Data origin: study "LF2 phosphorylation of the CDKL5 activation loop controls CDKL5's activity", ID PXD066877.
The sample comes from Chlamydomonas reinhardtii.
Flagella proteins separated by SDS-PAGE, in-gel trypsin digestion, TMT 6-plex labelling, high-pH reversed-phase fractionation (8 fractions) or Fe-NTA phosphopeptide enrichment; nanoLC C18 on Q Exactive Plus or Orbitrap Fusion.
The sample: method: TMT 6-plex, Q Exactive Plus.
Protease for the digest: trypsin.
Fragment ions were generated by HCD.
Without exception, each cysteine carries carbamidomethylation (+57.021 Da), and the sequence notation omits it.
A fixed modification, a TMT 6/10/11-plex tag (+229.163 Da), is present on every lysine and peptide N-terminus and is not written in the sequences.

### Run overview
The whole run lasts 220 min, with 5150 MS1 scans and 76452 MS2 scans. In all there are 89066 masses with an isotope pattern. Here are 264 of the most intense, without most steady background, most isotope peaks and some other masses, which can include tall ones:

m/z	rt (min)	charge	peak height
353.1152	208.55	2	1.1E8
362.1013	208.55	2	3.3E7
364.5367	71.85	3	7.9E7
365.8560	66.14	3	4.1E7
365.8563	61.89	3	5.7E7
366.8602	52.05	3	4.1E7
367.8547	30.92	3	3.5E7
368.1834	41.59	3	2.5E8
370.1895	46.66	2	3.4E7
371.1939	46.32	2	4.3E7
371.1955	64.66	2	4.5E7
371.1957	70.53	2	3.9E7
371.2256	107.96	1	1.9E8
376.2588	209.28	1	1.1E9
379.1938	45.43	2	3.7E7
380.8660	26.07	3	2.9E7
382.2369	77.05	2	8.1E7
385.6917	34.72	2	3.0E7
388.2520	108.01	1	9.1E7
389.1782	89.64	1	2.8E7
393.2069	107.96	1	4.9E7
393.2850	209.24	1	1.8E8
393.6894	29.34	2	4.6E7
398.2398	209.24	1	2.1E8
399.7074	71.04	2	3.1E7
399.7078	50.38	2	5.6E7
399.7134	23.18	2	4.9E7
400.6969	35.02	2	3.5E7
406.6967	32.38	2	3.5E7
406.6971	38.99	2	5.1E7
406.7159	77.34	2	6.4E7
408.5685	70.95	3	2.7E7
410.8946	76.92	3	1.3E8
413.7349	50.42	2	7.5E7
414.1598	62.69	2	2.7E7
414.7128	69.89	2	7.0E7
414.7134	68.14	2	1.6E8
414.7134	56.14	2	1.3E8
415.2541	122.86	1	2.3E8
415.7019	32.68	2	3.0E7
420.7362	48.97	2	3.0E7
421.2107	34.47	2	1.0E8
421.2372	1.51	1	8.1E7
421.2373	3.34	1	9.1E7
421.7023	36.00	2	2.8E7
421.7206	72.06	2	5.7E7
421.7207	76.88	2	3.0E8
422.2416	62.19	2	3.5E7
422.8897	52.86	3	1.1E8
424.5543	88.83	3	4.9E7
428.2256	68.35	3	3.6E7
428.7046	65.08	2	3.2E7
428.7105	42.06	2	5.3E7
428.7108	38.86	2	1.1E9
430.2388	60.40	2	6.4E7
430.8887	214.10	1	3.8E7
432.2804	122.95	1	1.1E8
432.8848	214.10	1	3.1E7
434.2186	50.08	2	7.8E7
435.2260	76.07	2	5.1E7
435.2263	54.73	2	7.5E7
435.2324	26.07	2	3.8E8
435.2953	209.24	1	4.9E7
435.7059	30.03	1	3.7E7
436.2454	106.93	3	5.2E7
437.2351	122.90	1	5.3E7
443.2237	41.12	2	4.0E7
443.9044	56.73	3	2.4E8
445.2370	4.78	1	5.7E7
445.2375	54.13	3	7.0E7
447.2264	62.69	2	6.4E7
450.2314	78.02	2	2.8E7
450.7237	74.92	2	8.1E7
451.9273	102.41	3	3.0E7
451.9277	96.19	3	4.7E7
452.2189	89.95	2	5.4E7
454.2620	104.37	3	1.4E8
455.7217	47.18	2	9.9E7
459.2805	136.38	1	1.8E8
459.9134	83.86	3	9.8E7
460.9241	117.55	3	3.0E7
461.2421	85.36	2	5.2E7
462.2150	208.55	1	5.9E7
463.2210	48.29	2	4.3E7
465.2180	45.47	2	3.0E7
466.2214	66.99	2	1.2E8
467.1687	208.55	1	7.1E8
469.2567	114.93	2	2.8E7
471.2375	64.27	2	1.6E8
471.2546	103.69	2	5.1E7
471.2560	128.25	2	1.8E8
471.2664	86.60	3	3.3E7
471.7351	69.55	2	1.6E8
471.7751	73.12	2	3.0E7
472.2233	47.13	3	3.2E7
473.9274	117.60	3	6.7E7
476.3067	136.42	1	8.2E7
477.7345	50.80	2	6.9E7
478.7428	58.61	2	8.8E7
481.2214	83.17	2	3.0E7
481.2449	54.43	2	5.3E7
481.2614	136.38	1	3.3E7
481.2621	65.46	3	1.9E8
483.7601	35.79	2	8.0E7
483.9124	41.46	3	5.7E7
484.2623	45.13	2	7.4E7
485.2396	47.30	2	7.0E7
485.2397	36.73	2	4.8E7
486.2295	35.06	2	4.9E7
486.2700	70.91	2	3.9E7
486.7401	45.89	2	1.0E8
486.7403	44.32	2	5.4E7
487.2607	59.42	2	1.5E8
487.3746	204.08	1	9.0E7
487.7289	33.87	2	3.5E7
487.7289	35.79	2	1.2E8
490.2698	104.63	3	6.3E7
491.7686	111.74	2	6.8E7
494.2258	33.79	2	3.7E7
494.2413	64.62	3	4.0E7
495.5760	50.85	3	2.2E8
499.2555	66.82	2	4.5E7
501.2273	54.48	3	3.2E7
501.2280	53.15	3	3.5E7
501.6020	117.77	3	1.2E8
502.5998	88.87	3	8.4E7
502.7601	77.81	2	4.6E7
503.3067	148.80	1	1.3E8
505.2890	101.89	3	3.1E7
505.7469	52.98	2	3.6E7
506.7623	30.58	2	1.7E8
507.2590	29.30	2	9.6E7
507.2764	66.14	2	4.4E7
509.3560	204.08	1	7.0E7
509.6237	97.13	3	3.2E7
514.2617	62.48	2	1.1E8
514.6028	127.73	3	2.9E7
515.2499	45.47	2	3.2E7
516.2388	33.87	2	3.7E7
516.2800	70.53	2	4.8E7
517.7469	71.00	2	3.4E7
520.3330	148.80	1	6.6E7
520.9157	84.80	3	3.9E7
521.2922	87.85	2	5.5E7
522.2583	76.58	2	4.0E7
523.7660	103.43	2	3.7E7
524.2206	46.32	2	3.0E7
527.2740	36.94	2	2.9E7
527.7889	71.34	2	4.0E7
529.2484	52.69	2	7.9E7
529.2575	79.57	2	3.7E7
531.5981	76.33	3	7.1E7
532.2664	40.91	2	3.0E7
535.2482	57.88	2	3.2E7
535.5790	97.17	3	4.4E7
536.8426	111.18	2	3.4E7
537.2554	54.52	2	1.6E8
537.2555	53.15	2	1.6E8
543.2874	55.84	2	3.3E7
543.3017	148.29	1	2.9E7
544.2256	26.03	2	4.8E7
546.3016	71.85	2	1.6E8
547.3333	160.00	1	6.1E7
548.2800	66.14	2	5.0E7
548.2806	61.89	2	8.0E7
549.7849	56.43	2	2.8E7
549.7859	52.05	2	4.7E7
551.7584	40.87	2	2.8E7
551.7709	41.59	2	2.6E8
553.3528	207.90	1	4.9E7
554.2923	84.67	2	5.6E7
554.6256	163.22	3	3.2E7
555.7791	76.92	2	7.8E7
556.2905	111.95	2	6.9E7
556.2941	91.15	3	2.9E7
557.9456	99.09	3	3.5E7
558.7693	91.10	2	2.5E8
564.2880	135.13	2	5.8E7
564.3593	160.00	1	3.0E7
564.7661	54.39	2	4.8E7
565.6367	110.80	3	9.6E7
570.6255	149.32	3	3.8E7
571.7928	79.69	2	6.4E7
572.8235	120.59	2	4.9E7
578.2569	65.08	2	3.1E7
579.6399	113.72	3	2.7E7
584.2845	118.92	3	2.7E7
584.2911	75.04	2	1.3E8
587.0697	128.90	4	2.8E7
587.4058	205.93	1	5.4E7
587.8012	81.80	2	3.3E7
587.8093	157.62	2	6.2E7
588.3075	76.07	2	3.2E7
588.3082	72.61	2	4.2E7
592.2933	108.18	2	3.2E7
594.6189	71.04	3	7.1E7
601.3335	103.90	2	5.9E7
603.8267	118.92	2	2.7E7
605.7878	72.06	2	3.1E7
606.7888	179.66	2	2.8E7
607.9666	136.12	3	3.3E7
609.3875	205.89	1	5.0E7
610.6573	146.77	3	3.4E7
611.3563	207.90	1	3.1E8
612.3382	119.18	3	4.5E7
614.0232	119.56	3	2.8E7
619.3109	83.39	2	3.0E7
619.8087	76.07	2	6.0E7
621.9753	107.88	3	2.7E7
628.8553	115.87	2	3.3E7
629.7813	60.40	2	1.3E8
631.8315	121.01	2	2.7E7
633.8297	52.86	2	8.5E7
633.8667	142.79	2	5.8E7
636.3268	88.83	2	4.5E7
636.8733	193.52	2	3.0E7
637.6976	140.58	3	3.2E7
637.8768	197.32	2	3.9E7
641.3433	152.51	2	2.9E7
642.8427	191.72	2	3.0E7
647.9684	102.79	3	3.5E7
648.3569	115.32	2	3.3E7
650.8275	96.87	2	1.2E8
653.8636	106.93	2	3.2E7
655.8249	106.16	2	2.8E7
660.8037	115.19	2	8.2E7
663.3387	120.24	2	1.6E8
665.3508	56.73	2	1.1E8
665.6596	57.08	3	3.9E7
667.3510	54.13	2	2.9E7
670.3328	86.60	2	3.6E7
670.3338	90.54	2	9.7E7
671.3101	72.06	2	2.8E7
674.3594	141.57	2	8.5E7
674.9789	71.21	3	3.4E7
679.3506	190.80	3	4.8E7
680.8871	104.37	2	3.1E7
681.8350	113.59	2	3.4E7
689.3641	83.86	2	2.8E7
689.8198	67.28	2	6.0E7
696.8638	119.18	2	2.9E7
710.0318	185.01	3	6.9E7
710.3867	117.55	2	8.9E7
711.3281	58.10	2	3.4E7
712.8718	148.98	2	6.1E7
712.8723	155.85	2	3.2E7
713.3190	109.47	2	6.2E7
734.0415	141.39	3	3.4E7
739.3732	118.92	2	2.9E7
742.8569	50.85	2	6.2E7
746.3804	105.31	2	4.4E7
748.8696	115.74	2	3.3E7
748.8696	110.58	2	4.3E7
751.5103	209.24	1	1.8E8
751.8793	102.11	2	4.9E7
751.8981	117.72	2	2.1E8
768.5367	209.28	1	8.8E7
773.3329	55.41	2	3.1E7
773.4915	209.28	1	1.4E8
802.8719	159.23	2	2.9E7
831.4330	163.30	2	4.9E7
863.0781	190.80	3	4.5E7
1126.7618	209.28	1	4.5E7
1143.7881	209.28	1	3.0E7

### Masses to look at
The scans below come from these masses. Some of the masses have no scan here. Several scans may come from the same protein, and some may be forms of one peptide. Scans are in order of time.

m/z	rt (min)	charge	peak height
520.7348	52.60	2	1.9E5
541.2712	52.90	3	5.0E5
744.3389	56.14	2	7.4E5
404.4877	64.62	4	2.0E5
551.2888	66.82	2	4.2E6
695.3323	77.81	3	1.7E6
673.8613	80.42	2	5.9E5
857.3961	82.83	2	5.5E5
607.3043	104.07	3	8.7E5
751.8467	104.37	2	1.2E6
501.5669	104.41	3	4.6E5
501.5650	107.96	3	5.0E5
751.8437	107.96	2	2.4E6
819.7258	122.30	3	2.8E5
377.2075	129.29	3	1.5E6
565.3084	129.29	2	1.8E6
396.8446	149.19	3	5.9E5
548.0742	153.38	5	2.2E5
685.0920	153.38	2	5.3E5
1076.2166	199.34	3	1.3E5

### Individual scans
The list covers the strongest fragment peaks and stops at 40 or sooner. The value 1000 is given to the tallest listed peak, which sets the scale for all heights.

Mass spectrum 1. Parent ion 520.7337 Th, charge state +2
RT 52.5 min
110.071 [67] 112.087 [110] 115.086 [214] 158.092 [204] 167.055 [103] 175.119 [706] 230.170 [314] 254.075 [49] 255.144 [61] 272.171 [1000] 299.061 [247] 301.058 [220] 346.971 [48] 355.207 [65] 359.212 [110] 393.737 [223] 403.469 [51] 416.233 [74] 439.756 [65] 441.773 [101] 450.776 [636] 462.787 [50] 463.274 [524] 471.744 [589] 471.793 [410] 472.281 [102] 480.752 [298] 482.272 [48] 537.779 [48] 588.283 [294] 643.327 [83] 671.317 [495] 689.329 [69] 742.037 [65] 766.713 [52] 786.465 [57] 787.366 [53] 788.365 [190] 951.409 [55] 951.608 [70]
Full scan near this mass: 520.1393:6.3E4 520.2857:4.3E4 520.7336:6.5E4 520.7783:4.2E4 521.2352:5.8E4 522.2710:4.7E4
Proposed peptides: {"EGGDT[+79.9663]PR": 0.99}
From: Uncharacterized protein (CHLRE_06g278212v5, A0A2K3DP61)
Fragment annotation: y1+ 175.12; y2+ 272.17; b1+ 359.21; b2+ 416.23; b4+ 588.28; y1-NH3+ 158.09; y2-NH3+ 255.14; y3-H3PO4+ 355.21; b5-H3PO4+ 671.32; prec-H3PO4++ 471.74; imm(R-NH3) 112.09; cleaved tag 230.17

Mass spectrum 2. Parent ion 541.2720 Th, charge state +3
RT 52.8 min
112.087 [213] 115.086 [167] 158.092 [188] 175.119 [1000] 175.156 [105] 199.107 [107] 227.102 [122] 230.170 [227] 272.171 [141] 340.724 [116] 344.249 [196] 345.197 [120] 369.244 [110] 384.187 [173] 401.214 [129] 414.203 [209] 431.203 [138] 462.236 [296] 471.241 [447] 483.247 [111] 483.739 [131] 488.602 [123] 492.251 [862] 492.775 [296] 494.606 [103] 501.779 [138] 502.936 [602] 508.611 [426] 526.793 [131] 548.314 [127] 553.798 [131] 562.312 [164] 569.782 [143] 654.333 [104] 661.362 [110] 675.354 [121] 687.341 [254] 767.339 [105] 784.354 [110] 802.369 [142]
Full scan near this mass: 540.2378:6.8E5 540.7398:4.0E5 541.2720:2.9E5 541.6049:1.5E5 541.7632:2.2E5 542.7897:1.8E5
Proposed peptides: {"RPT[+79.9663]RDGSAAPER": 0.98}
From: Uncharacterized protein (CHLRE_10g439750v5, A0A2K3DAE9)
Fragment annotation: y1+ 175.12; y3+ 401.21; y7+ 687.34; y8+ 802.37; y1-NH3+ 158.09; y3-NH3+ 384.19; y8-H2O+ 784.35; y11-H3PO4++ 569.78; b8-H3PO4++ 526.79; b9-H3PO4++ 562.31; b11-H3PO4++ 675.35; prec-H3PO4+++ 508.61; imm(R-NH3) 112.09; cleaved tag 230.17

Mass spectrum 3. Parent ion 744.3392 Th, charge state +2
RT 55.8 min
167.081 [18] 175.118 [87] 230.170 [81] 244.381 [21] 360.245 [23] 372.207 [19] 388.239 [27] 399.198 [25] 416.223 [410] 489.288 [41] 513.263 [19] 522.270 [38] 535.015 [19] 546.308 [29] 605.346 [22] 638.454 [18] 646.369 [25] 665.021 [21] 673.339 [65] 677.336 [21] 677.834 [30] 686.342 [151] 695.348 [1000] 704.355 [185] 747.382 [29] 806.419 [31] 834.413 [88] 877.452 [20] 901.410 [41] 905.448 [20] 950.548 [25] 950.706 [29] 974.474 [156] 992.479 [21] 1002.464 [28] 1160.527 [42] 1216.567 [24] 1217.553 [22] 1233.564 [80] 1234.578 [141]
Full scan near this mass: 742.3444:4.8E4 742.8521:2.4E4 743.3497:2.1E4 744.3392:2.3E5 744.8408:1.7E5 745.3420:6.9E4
Proposed peptides: {"GTTGSGGSAS[+79.9663]PGSR": 0.99}
From: Uncharacterized protein (CHLRE_15g641451v5, A0A2K3CWV5)
Fragment annotation: y1+ 175.12; y4+ 416.22; b2+ 388.24; b3+ 489.29; b4+ 546.31; b7+ 747.38; b8+ 834.41; b9+ 905.45; y4-NH3+ 399.20; y11-H3PO4+ 901.41; y12-H3PO4+ 1002.46; b10-H3PO4+ 974.47; a2+ 360.25; a8+ 806.42; a9+ 877.45; prec-H3PO4++ 695.35; cleaved tag 230.17

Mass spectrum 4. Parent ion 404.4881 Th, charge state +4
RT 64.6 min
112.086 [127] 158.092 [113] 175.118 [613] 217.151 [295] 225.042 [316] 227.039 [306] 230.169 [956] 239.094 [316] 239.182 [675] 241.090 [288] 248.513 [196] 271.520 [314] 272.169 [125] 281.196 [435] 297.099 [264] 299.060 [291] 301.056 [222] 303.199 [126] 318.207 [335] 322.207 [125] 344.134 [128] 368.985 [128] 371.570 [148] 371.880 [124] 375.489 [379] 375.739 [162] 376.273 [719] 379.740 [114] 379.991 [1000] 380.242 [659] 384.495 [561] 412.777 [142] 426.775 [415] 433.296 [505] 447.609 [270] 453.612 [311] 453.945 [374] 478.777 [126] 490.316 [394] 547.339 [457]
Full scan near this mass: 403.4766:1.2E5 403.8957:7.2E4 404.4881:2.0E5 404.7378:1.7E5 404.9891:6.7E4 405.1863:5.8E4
Proposed peptides: {"RKS[+79.9663]GTGGGK": 0.55, "RKSGT[+79.9663]GGGK": 0.40}
From: Uncharacterized protein (CHLRE_10g439750v5, A0A2K3DAE9)
Fragment annotation, assuming the first: y1+ 376.27; y2+ 433.30; y2++ 217.15; y3+ 490.32; y4+ 547.34; b2+++ 248.51; prec-H3PO4++++ 379.99; imm(R-NH3) 112.09; cleaved tag 230.17; prec-H3PO4++++ iso1 380.24

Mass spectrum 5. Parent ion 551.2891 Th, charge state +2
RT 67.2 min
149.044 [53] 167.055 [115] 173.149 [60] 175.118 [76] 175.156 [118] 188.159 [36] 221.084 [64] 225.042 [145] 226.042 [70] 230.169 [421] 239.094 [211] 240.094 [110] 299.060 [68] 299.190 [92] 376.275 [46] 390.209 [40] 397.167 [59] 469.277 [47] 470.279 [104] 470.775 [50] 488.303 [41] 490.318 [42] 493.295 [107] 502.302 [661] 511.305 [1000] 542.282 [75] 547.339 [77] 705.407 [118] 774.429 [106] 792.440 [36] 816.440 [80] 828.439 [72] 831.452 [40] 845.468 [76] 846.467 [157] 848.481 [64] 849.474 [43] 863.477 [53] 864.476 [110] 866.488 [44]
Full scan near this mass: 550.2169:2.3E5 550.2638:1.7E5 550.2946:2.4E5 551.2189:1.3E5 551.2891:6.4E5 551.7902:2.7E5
Proposed peptides: {"S[+79.9663]GTGGGK": 0.95}
From: Uncharacterized protein (CHLRE_10g439750v5, A0A2K3DAE9)
Fragment annotation: y1+ 376.28; y3+ 490.32; y4+ 547.34; y6+ 705.41; b1+ 397.17; prec-H3PO4++ 502.30; prec-H2O++ 542.28; cleaved tag 230.17

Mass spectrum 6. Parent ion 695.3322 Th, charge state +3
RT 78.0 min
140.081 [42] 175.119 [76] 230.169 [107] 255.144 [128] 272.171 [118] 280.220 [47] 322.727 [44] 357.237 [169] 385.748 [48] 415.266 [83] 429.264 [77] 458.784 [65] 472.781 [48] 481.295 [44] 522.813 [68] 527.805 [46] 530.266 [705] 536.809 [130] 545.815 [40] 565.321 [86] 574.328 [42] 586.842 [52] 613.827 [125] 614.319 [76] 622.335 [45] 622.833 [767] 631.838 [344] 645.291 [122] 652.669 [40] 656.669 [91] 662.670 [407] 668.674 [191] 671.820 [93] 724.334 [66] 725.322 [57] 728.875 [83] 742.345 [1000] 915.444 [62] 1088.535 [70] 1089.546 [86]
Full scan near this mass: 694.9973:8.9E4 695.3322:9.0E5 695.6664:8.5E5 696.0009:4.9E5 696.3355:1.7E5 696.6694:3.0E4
Proposed peptides: {"KGS[+79.9663]GSSQGDPNGNSPR selected as M+1": 0.40}
From: Uncharacterized protein (CHLRE_15g641451v5, A0A2K3CWV5), if the peptide is right
Fragment annotation: y1+ 175.12; y2+ 272.17; y5+ 530.27; b2++ 322.73; b9++ 671.82; y2-NH3+ 255.14; y7-NH3+ 724.33; b3-H3PO4++ 357.24; b4-H3PO4++ 385.75; b5-H3PO4++ 429.26; b6-H3PO4++ 472.78; b7-H3PO4++ 536.81; b8-H3PO4++ 565.32; b9-H3PO4++ 622.83; cleaved tag 230.17

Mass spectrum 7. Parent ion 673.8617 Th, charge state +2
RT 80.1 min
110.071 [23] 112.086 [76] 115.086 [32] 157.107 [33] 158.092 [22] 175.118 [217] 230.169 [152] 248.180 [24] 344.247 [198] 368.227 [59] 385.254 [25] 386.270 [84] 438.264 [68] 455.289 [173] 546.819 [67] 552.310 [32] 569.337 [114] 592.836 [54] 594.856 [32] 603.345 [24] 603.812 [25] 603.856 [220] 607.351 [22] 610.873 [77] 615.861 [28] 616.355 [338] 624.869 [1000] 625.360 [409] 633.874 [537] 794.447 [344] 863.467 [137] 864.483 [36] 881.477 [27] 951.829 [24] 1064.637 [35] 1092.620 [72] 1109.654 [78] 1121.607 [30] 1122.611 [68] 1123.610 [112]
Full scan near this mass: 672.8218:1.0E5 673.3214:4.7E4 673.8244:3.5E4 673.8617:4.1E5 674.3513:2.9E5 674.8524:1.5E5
Proposed peptides: {"RS[+79.9663]PQPSPLR": 0.99}
From: Uncharacterized protein (CHLRE_15g641451v5, A0A2K3CWV5)
Fragment annotation: y1+ 175.12; y3+ 385.25; y5+ 569.34; y7+ 794.45; b1+ 386.27; y1-H2O+ 157.11; y1-NH3+ 158.09; y3-NH3+ 368.23; y5-NH3+ 552.31; y8-H3PO4+ 863.47; b2-H3PO4+ 455.29; b6-H3PO4+ 864.48; prec-H3PO4++ 624.87; imm(R-NH3) 112.09; cleaved tag 230.17

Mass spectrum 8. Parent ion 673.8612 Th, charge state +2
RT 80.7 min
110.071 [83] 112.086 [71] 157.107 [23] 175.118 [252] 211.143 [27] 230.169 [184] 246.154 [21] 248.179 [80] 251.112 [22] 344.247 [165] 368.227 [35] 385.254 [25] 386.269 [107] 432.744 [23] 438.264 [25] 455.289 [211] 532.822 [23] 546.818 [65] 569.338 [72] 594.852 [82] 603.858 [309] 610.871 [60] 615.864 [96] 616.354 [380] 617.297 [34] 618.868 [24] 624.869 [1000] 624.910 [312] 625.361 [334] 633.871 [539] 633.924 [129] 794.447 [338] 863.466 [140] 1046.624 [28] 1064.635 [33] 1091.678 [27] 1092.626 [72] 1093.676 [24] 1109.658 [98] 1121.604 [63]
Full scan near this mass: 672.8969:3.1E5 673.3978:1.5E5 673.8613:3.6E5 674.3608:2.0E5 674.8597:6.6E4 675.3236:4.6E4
Same precursor as scan 7. Shared peaks include that scan's b1+, y1+, y3+, y5+ and y7+.
Proposed peptides: {"RS[+79.9663]PQPSPLR": 0.99}
From: Uncharacterized protein (CHLRE_15g641451v5, A0A2K3CWV5)
Fragment annotation: y1+ 175.12; y3+ 385.25; y5+ 569.34; y7+ 794.45; b1+ 386.27; y1-H2O+ 157.11; y3-NH3+ 368.23; y8-H3PO4+ 863.47; b2-H3PO4+ 455.29; b6-H3PO4++ 432.74; prec-H3PO4++ 624.87; imm(R-NH3) 112.09; cleaved tag 230.17

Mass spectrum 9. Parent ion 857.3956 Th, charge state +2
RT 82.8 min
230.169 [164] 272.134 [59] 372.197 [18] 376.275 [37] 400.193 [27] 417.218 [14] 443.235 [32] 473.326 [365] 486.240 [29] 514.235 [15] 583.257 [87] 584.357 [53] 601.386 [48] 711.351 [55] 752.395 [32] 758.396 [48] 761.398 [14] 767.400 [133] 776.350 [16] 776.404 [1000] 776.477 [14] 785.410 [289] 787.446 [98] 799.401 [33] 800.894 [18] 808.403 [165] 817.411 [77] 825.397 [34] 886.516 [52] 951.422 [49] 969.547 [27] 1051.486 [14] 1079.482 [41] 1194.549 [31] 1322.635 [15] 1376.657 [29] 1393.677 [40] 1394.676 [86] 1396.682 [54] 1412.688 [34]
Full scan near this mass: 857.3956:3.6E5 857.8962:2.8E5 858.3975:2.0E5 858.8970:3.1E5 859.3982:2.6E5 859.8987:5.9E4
Proposed peptides: unidentified

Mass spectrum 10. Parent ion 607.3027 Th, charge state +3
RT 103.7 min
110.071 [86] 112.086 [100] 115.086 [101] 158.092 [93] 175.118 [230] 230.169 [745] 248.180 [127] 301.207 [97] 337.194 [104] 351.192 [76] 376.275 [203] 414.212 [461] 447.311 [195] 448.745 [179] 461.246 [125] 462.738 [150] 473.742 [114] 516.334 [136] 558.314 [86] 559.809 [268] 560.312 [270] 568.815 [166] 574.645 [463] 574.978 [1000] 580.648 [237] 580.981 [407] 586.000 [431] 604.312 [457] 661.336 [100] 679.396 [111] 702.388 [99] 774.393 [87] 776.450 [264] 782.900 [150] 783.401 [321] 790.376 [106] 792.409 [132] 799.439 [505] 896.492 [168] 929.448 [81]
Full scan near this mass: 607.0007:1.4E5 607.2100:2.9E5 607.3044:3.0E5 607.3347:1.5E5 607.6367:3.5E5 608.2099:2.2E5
Proposed peptides: {"ASTDGERPYS[+79.9663]AK": 0.99}
From: Uncharacterized protein (CHLRE_10g439750v5, A0A2K3DAE9)
Fragment annotation: y1+ 376.28; y2+ 447.31; b1+ 301.21; b4+ 604.31; b5+ 661.34; b6+ 790.38; b7++ 473.74; y3-H3PO4+ 516.33; y4-H3PO4+ 679.40; y5-H3PO4+ 776.45; y8-H3PO4++ 559.81; b7-NH3+ 929.45; prec-H3PO4+++ 574.65; imm(R-NH3) 112.09; cleaved tag 230.17; y8-H3PO4++ iso1 560.31

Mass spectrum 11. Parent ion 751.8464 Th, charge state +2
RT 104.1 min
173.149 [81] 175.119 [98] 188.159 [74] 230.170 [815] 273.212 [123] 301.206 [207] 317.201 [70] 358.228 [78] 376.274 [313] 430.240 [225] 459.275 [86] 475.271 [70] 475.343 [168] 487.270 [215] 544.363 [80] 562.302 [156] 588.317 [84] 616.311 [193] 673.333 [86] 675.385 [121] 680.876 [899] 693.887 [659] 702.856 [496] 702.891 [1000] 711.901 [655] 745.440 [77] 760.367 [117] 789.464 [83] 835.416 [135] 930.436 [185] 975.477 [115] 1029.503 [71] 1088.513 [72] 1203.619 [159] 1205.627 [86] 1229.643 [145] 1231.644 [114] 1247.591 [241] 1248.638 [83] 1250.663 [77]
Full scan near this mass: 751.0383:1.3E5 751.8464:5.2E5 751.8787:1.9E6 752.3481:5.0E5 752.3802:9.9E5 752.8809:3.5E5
Proposed peptides: {"SSASLCAS[+79.9663]PTGR": 0.99}
From: Uncharacterized protein (CHLRE_10g439750v5, A0A2K3DAE9)
Fragment annotation: y1+ 175.12; y4+ 430.24; b1+ 317.20; b3+ 475.27; b4+ 562.30; b5+ 675.39; b6+ 835.42; y9-H3PO4+ 930.44; y11-H3PO4+ 1088.51; b8-H3PO4+ 975.48; prec-H3PO4++ 702.86; cleaved tag 230.17

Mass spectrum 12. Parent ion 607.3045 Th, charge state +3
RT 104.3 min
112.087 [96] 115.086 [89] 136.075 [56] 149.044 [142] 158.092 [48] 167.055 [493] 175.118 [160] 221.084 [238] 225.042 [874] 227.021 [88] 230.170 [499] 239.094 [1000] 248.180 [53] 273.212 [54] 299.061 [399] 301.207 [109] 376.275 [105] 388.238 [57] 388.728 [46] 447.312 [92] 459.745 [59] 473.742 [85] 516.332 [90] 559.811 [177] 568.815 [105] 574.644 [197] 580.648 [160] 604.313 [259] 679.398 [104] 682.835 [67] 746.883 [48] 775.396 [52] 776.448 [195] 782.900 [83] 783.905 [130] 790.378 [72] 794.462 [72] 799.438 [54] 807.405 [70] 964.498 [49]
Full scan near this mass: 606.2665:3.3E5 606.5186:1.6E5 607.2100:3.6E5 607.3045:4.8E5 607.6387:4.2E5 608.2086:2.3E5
The same precursor as scan 10. Recurring here: scan 10's b1+, b4+, b6+, b7++, y1+ and y2+.
Proposed peptides: {"ASTDGERPYS[+79.9663]AK": 0.99}
From: Uncharacterized protein (CHLRE_10g439750v5, A0A2K3DAE9)
Fragment annotation: y1+ 376.28; y2+ 447.31; b1+ 301.21; b2+ 388.24; b4+ 604.31; b6+ 790.38; b7++ 473.74; y3-H3PO4+ 516.33; y4-H3PO4+ 679.40; y5-H3PO4+ 776.45; y5-H3PO4++ 388.73; y8-H3PO4++ 559.81; a1+ 273.21; prec-H3PO4+++ 574.64; imm(R-NH3) 112.09; imm(Y) 136.08; cleaved tag 230.17

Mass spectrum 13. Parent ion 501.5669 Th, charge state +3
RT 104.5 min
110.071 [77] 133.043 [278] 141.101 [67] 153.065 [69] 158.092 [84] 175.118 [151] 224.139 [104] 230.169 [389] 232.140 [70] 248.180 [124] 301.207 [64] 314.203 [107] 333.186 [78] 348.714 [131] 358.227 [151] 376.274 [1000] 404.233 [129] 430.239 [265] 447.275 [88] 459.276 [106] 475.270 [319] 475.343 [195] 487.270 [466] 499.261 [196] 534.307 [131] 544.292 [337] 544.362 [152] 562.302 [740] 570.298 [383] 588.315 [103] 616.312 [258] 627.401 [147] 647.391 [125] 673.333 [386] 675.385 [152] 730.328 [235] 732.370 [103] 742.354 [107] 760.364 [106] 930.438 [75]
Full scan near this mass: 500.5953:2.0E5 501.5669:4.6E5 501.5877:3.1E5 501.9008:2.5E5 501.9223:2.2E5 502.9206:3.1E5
The same neutral mass as scan 11, at another charge and at about the same time. Recurring here: that scan's b3+, b4+, b5+, y1+ and y4+.
Proposed peptides: {"SSASLCAS[+79.9663]PTGR": 0.99}
From: Uncharacterized protein (CHLRE_10g439750v5, A0A2K3DAE9)
Fragment annotation: y1+ 175.12; y2+ 232.14; y3+ 333.19; y4+ 430.24; b2+ 404.23; b3+ 475.27; b4+ 562.30; b5+ 675.39; y1-NH3+ 158.09; y5-H3PO4+ 499.26; y6-H3PO4+ 570.30; y7-H3PO4+ 730.33; y9-H3PO4+ 930.44; b4-H2O+ 544.29; a3+ 447.28; a4+ 534.31; a5+ 647.39; imm(C(cam)) 133.04; cleaved tag 230.17

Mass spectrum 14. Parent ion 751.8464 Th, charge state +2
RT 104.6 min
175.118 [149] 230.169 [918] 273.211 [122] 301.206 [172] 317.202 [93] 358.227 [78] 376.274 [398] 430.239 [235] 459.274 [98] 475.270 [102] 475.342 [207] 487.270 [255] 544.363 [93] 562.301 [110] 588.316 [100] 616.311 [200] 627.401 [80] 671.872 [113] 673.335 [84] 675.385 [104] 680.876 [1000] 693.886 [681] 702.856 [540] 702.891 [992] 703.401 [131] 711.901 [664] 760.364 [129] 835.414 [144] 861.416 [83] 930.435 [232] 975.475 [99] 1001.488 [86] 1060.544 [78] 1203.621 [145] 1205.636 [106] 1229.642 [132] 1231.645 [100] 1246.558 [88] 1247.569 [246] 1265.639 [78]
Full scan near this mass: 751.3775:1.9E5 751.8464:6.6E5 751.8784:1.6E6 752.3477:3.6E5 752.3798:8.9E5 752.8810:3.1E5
Same precursor as scan 11. The peaks in common include scan 11's b1+, b3+, b4+, b5+, b6+, y1+ and y4+.
Proposed peptides: {"SSASLCAS[+79.9663]PTGR": 0.99}
From: Uncharacterized protein (CHLRE_10g439750v5, A0A2K3DAE9)
Fragment annotation: y1+ 175.12; y4+ 430.24; b1+ 317.20; b3+ 475.27; b4+ 562.30; b5+ 675.39; b6+ 835.41; y9-H3PO4+ 930.44; y10-H3PO4+ 1001.49; b8-H3PO4+ 975.48; prec-H3PO4++ 702.86; cleaved tag 230.17

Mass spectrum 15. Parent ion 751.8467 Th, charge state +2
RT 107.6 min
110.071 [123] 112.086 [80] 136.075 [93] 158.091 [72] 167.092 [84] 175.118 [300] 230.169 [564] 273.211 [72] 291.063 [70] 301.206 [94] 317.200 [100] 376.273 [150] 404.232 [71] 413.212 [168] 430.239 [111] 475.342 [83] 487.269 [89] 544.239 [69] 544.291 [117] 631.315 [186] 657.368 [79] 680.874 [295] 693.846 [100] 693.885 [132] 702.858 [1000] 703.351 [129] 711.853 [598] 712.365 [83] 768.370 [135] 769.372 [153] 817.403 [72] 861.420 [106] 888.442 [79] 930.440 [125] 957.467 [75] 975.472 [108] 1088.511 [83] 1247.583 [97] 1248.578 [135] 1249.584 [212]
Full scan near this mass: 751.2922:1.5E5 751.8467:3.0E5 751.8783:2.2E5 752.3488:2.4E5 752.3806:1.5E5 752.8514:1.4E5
Same neutral mass as scan 13, in a different charge state, but 3 min later. A modification may sit on another residue here, which would move the fragments between the two sites. Recurring here: that scan's b2+, y1+ and y4+.
Proposed peptides: {"SSAS[+79.9663]LCASPTGR": 0.99}
From: Uncharacterized protein (CHLRE_10g439750v5, A0A2K3DAE9)
Fragment annotation: y1+ 175.12; y4+ 430.24; y8+ 861.42; b1+ 317.20; b2+ 404.23; y1-NH3+ 158.09; y4-NH3+ 413.21; y9-H3PO4+ 930.44; y11-H3PO4+ 1088.51; b4-H3PO4+ 544.29; b5-H3PO4+ 657.37; b6-H3PO4+ 817.40; b7-H3PO4+ 888.44; b8-H3PO4+ 975.47; prec-H3PO4++ 702.86; imm(R-NH3) 112.09; cleaved tag 230.17

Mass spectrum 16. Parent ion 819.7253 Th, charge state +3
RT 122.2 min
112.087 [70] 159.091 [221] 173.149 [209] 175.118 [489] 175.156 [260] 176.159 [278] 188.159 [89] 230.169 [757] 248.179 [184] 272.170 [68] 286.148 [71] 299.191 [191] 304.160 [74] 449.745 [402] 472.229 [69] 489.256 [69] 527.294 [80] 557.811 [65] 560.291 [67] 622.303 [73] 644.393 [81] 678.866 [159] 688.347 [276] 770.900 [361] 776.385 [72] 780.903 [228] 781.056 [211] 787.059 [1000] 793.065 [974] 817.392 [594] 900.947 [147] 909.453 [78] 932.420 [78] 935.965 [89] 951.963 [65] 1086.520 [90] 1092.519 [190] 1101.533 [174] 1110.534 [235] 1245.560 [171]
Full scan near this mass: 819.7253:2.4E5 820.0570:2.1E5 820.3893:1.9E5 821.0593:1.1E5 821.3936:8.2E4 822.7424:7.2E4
Proposed peptides: {"S[+79.9663]GTGGGKEGGQADEGAAWQR": 0.80, "SGT[+79.9663]GGGKEGGQADEGAAWQR": 0.10}
From: Uncharacterized protein (CHLRE_10g439750v5, A0A2K3DAE9)
Fragment annotation, assuming the first: y1+ 175.12; y3+ 489.26; y4+ 560.29; y6+ 688.35; y7+ 817.39; y8+ 932.42; y12+ 1245.56; y17++ 951.96; y2-NH3+ 286.15; y3-NH3+ 472.23; b8-H3PO4++ 557.81; b11-H3PO4++ 678.87; b17-H3PO4++ 935.97; prec-H3PO4+++ 787.06; imm(R-NH3) 112.09; imm(W) 159.09; cleaved tag 230.17

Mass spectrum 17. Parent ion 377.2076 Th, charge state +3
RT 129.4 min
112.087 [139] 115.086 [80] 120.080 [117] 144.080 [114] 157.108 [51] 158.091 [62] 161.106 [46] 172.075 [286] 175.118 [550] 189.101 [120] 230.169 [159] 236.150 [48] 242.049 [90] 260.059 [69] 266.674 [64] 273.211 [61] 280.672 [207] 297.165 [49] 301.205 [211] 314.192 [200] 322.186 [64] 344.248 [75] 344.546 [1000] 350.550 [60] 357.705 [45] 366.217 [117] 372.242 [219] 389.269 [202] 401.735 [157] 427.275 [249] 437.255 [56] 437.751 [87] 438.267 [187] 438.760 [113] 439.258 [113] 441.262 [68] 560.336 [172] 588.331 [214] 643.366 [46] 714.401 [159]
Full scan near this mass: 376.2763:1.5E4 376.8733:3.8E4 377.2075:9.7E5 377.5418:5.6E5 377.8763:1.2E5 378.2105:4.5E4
Proposed peptides: {"AAS[+79.9663]FLRR": 0.99}
From: Uncharacterized protein (CHLRE_10g439750v5, A0A2K3DAE9)
Fragment annotation: y1+ 175.12; b1+ 301.21; b2+ 372.24; y1-H2O+ 157.11; y1-NH3+ 158.09; y2-NH3+ 314.19; y3-NH3+ 427.28; y6-H3PO4++ 366.22; b3-H3PO4+ 441.26; b4-H3PO4+ 588.33; a1+ 273.21; a2+ 344.25; prec-H3PO4+++ 344.55; imm(R-NH3) 112.09; imm(F) 120.08; cleaved tag 230.17

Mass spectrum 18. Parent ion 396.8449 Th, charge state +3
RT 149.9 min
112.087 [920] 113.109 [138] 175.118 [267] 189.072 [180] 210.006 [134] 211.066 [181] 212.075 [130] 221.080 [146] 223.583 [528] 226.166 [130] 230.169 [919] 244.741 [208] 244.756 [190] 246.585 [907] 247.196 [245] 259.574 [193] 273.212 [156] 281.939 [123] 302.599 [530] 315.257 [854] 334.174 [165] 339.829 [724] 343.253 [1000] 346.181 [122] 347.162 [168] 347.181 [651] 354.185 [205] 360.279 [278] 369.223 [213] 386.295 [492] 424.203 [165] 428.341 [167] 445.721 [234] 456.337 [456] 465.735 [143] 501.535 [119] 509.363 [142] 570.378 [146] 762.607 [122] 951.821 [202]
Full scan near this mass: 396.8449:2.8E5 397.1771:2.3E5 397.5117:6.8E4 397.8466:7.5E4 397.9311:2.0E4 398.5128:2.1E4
Proposed peptides: no confident match

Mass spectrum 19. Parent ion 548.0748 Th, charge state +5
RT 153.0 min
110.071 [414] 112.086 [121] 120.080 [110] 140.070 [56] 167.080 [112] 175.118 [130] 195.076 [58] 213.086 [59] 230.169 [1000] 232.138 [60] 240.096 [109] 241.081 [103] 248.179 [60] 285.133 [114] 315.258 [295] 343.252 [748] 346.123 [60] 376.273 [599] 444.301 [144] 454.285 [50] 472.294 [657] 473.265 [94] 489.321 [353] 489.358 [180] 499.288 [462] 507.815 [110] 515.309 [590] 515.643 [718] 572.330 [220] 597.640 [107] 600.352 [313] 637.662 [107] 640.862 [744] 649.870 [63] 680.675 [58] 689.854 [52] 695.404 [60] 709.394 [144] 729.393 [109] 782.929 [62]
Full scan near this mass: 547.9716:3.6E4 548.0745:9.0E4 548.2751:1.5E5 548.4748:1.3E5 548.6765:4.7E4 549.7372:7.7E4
Proposed peptides: {"LEQETEDFHHERVSS[+79.9663]NLK": 0.50, "LEQETEDFHHERVS[+79.9663]SNLK": 0.50}
From: Uncharacterized protein (CHLRE_02g108450v5, A8I3Q0)
Fragment annotation, assuming the first: y1+ 376.27; y2+ 489.36; y9++ 689.85; b1+ 343.25; b2+ 472.29; b3+ 600.35; b4+ 729.39; y7-H3PO4++ 507.82; y8-H3PO4++ 572.33; y9-H3PO4++ 640.86; y10-H3PO4++ 709.39; y11-H3PO4++ 782.93; b2-H2O+ 454.29; a1+ 315.26; a2+ 444.30; internal-FH 285.13; internal-TED 346.12; imm(H) 110.07; imm(R-NH3) 112.09; imm(F) 120.08; cleaved tag 230.17

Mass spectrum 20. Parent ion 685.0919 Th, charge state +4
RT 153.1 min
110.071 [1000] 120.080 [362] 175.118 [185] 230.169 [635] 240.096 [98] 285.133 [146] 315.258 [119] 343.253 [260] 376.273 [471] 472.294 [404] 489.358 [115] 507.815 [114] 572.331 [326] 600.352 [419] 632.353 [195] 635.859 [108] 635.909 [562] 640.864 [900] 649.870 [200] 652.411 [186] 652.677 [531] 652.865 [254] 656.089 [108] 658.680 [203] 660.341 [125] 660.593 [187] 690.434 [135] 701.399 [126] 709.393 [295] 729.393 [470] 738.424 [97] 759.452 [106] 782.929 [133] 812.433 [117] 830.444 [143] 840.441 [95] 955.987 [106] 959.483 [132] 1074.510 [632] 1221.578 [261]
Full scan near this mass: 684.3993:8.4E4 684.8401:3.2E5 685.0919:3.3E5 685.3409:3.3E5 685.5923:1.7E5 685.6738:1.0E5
Proposed peptides: {"LEQETEDFHHERVS[+79.9663]SNLK selected as M+1": 0.95}
From: Uncharacterized protein (CHLRE_02g108450v5, A8I3Q0)
Fragment annotation: y1+ 376.27; y2+ 489.36; y4+ 690.43; b1+ 343.25; b2+ 472.29; b3+ 600.35; b4+ 729.39; b5+ 830.44; b6+ 959.48; b7+ 1074.51; b8+ 1221.58; y5-H3PO4+ 759.45; y7-H3PO4++ 507.82; y8-H3PO4++ 572.33; y9-H3PO4++ 640.86; y10-H3PO4++ 709.39; y11-H3PO4++ 782.93; y12-H3PO4++ 840.44; b5-H2O+ 812.43; a1+ 315.26; a4+ 701.40; prec-H3PO4++++ 660.34; internal-FH 285.13; imm(H) 110.07; imm(F) 120.08; cleaved tag 230.17; prec-H3PO4++++ iso1 660.59

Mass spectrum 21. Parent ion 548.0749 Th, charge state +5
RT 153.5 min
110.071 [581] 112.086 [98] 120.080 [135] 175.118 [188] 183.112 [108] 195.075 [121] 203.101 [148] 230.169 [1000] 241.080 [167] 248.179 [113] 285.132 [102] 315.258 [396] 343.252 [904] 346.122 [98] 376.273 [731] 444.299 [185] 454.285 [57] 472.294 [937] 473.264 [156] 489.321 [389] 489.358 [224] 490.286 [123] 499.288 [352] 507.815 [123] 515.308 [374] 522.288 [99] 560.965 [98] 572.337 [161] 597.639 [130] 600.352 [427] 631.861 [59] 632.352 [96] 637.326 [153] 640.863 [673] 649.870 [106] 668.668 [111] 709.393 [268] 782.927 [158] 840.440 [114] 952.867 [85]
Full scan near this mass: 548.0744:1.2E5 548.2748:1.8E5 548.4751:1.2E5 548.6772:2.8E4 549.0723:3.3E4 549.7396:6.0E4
Proposed peptides: {"LEQETEDFHHERVSS[+79.9663]NLK": 0.50, "LEQETEDFHHERVS[+79.9663]SNLK": 0.50}
From: Uncharacterized protein (CHLRE_02g108450v5, A8I3Q0)
Fragment annotation, assuming the first: y1+ 376.27; y2+ 489.36; b1+ 343.25; b2+ 472.29; b3+ 600.35; y7-H3PO4++ 507.82; y8-H3PO4++ 572.34; y9-H3PO4++ 640.86; y10-H3PO4++ 709.39; y11-H3PO4++ 782.93; y12-H3PO4++ 840.44; b2-H2O+ 454.29; a1+ 315.26; a2+ 444.30; internal-FH 285.13; internal-TED 346.12; imm(H) 110.07; imm(R-NH3) 112.09; imm(F) 120.08; cleaved tag 230.17

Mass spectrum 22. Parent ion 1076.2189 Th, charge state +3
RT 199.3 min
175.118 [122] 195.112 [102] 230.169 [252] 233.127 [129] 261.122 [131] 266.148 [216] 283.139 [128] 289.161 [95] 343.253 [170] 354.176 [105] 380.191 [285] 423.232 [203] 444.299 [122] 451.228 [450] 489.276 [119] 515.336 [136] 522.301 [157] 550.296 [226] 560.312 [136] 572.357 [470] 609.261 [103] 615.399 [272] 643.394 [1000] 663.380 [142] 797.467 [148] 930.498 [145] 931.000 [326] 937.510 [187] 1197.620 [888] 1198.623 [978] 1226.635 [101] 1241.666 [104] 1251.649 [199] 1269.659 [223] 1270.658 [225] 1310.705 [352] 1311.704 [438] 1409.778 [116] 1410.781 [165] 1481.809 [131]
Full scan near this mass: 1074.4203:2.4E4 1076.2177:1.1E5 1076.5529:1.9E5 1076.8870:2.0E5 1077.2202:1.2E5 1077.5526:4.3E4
Proposed peptides: {"LTAGAPGAS[+79.9663]SSGTPPANAVLPYYTLASLGGR": 0.45, "LTAGAPGASSSGT[+79.9663]PPANAVLPYYTLASLGGR": 0.20, "LTAGAPGASS[+79.9663]SGTPPANAVLPYYTLASLGGR": 0.20, "LTAGAPGASSS[+79.9663]GTPPANAVLPYYTLASLGGR": 0.10}
From: PhoD-like phosphatase domain-containing protein (CHLRE_01g044900v5, A0A2K3E7N6)
Fragment annotation, assuming the first: y1+ 175.12; y3+ 289.16; y5+ 489.28; y6+ 560.31; y9+ 937.51; y11+ 1197.62; y12+ 1310.71; y13+ 1409.78; y18++ 930.50; b1+ 343.25; b2+ 444.30; b3+ 515.34; b4+ 572.36; b5+ 643.39; b7+ 797.47; b13-H3PO4+ 1269.66; a5+ 615.40; internal-PP 195.11; internal-PY-CO 233.13; internal-PY 261.12; internal-PPA 266.15; internal-PAN 283.14; internal-PANA 354.18; internal-PPAN 380.19; internal-PPANA 451.23; internal-PPANAV 550.30; cleaved tag 230.17; y11+ iso1 1198.62; b13-H3PO4+ iso1 1270.66; y12+ iso1 1311.70; y13+ iso1 1410.78

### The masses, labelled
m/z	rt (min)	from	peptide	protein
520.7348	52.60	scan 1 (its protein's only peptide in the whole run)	EGGDT[+79.9663]PR	Uncharacterized protein (A0A2K3DP61) (rests on one peptide)
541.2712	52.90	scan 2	RPT[+79.9663]RDGSAAPER	Uncharacterized protein (A0A2K3DAE9)
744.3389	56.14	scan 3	GTTGSGGSAS[+79.9663]PGSR	Uncharacterized protein (A0A2K3CWV5)
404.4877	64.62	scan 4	RKS[+79.9663]GTGGGK (site uncertain)	Uncharacterized protein (A0A2K3DAE9)
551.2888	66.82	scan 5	S[+79.9663]GTGGGK	Uncharacterized protein (A0A2K3DAE9)
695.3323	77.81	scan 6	KGS[+79.9663]GSSQGDPNGNSPR selected as M+1 (only a guess)	Uncharacterized protein (A0A2K3CWV5), if the peptide is right
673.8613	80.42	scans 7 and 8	RS[+79.9663]PQPSPLR	Uncharacterized protein (A0A2K3CWV5)
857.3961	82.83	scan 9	unknown	-
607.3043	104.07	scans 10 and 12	ASTDGERPYS[+79.9663]AK	Uncharacterized protein (A0A2K3DAE9)
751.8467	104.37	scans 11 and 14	SSASLCAS[+79.9663]PTGR	Uncharacterized protein (A0A2K3DAE9)
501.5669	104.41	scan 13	SSASLCAS[+79.9663]PTGR	Uncharacterized protein (A0A2K3DAE9)
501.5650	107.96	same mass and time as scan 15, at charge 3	SSAS[+79.9663]LCASPTGR	Uncharacterized protein (A0A2K3DAE9)
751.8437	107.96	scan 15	SSAS[+79.9663]LCASPTGR	Uncharacterized protein (A0A2K3DAE9)
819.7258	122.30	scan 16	S[+79.9663]GTGGGKEGGQADEGAAWQR (site uncertain)	Uncharacterized protein (A0A2K3DAE9)
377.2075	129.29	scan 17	AAS[+79.9663]FLRR	Uncharacterized protein (A0A2K3DAE9)
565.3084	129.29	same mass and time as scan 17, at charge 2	AAS[+79.9663]FLRR	Uncharacterized protein (A0A2K3DAE9)
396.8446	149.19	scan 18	unknown	-
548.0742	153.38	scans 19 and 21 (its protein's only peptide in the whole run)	LEQETEDFHHERVSS[+79.9663]NLK (site uncertain)	Uncharacterized protein (A8I3Q0) (rests on one peptide)
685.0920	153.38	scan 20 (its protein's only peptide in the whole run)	LEQETEDFHHERVS[+79.9663]SNLK selected as M+1	Uncharacterized protein (A8I3Q0) (rests on one peptide)
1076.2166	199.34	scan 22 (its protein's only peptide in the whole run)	LTAGAPGAS[+79.9663]SSGTPPANAVLPYYTLASLGGR (site uncertain)	PhoD-like phosphatase domain-containing protein (A0A2K3E7N6) (rests on one peptide)

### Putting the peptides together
- Scans 2, 4, 5, 10, 11, 12, 13, 14, 15, 16 and 17: 7 peptides of Uncharacterized protein (CHLRE_10g439750v5, A0A2K3DAE9). These scans cover residues 1075-1081, 1095-1106, 1701-1712, 1719-1730 and 1762-1783 of its 2118 residues.
- Scans 3, 7 and 8: 2 peptides of Uncharacterized protein (CHLRE_15g641451v5, A0A2K3CWV5). These scans cover residues 199-207 and 565-578 of its 937 residues. Scan 6 may belong here too.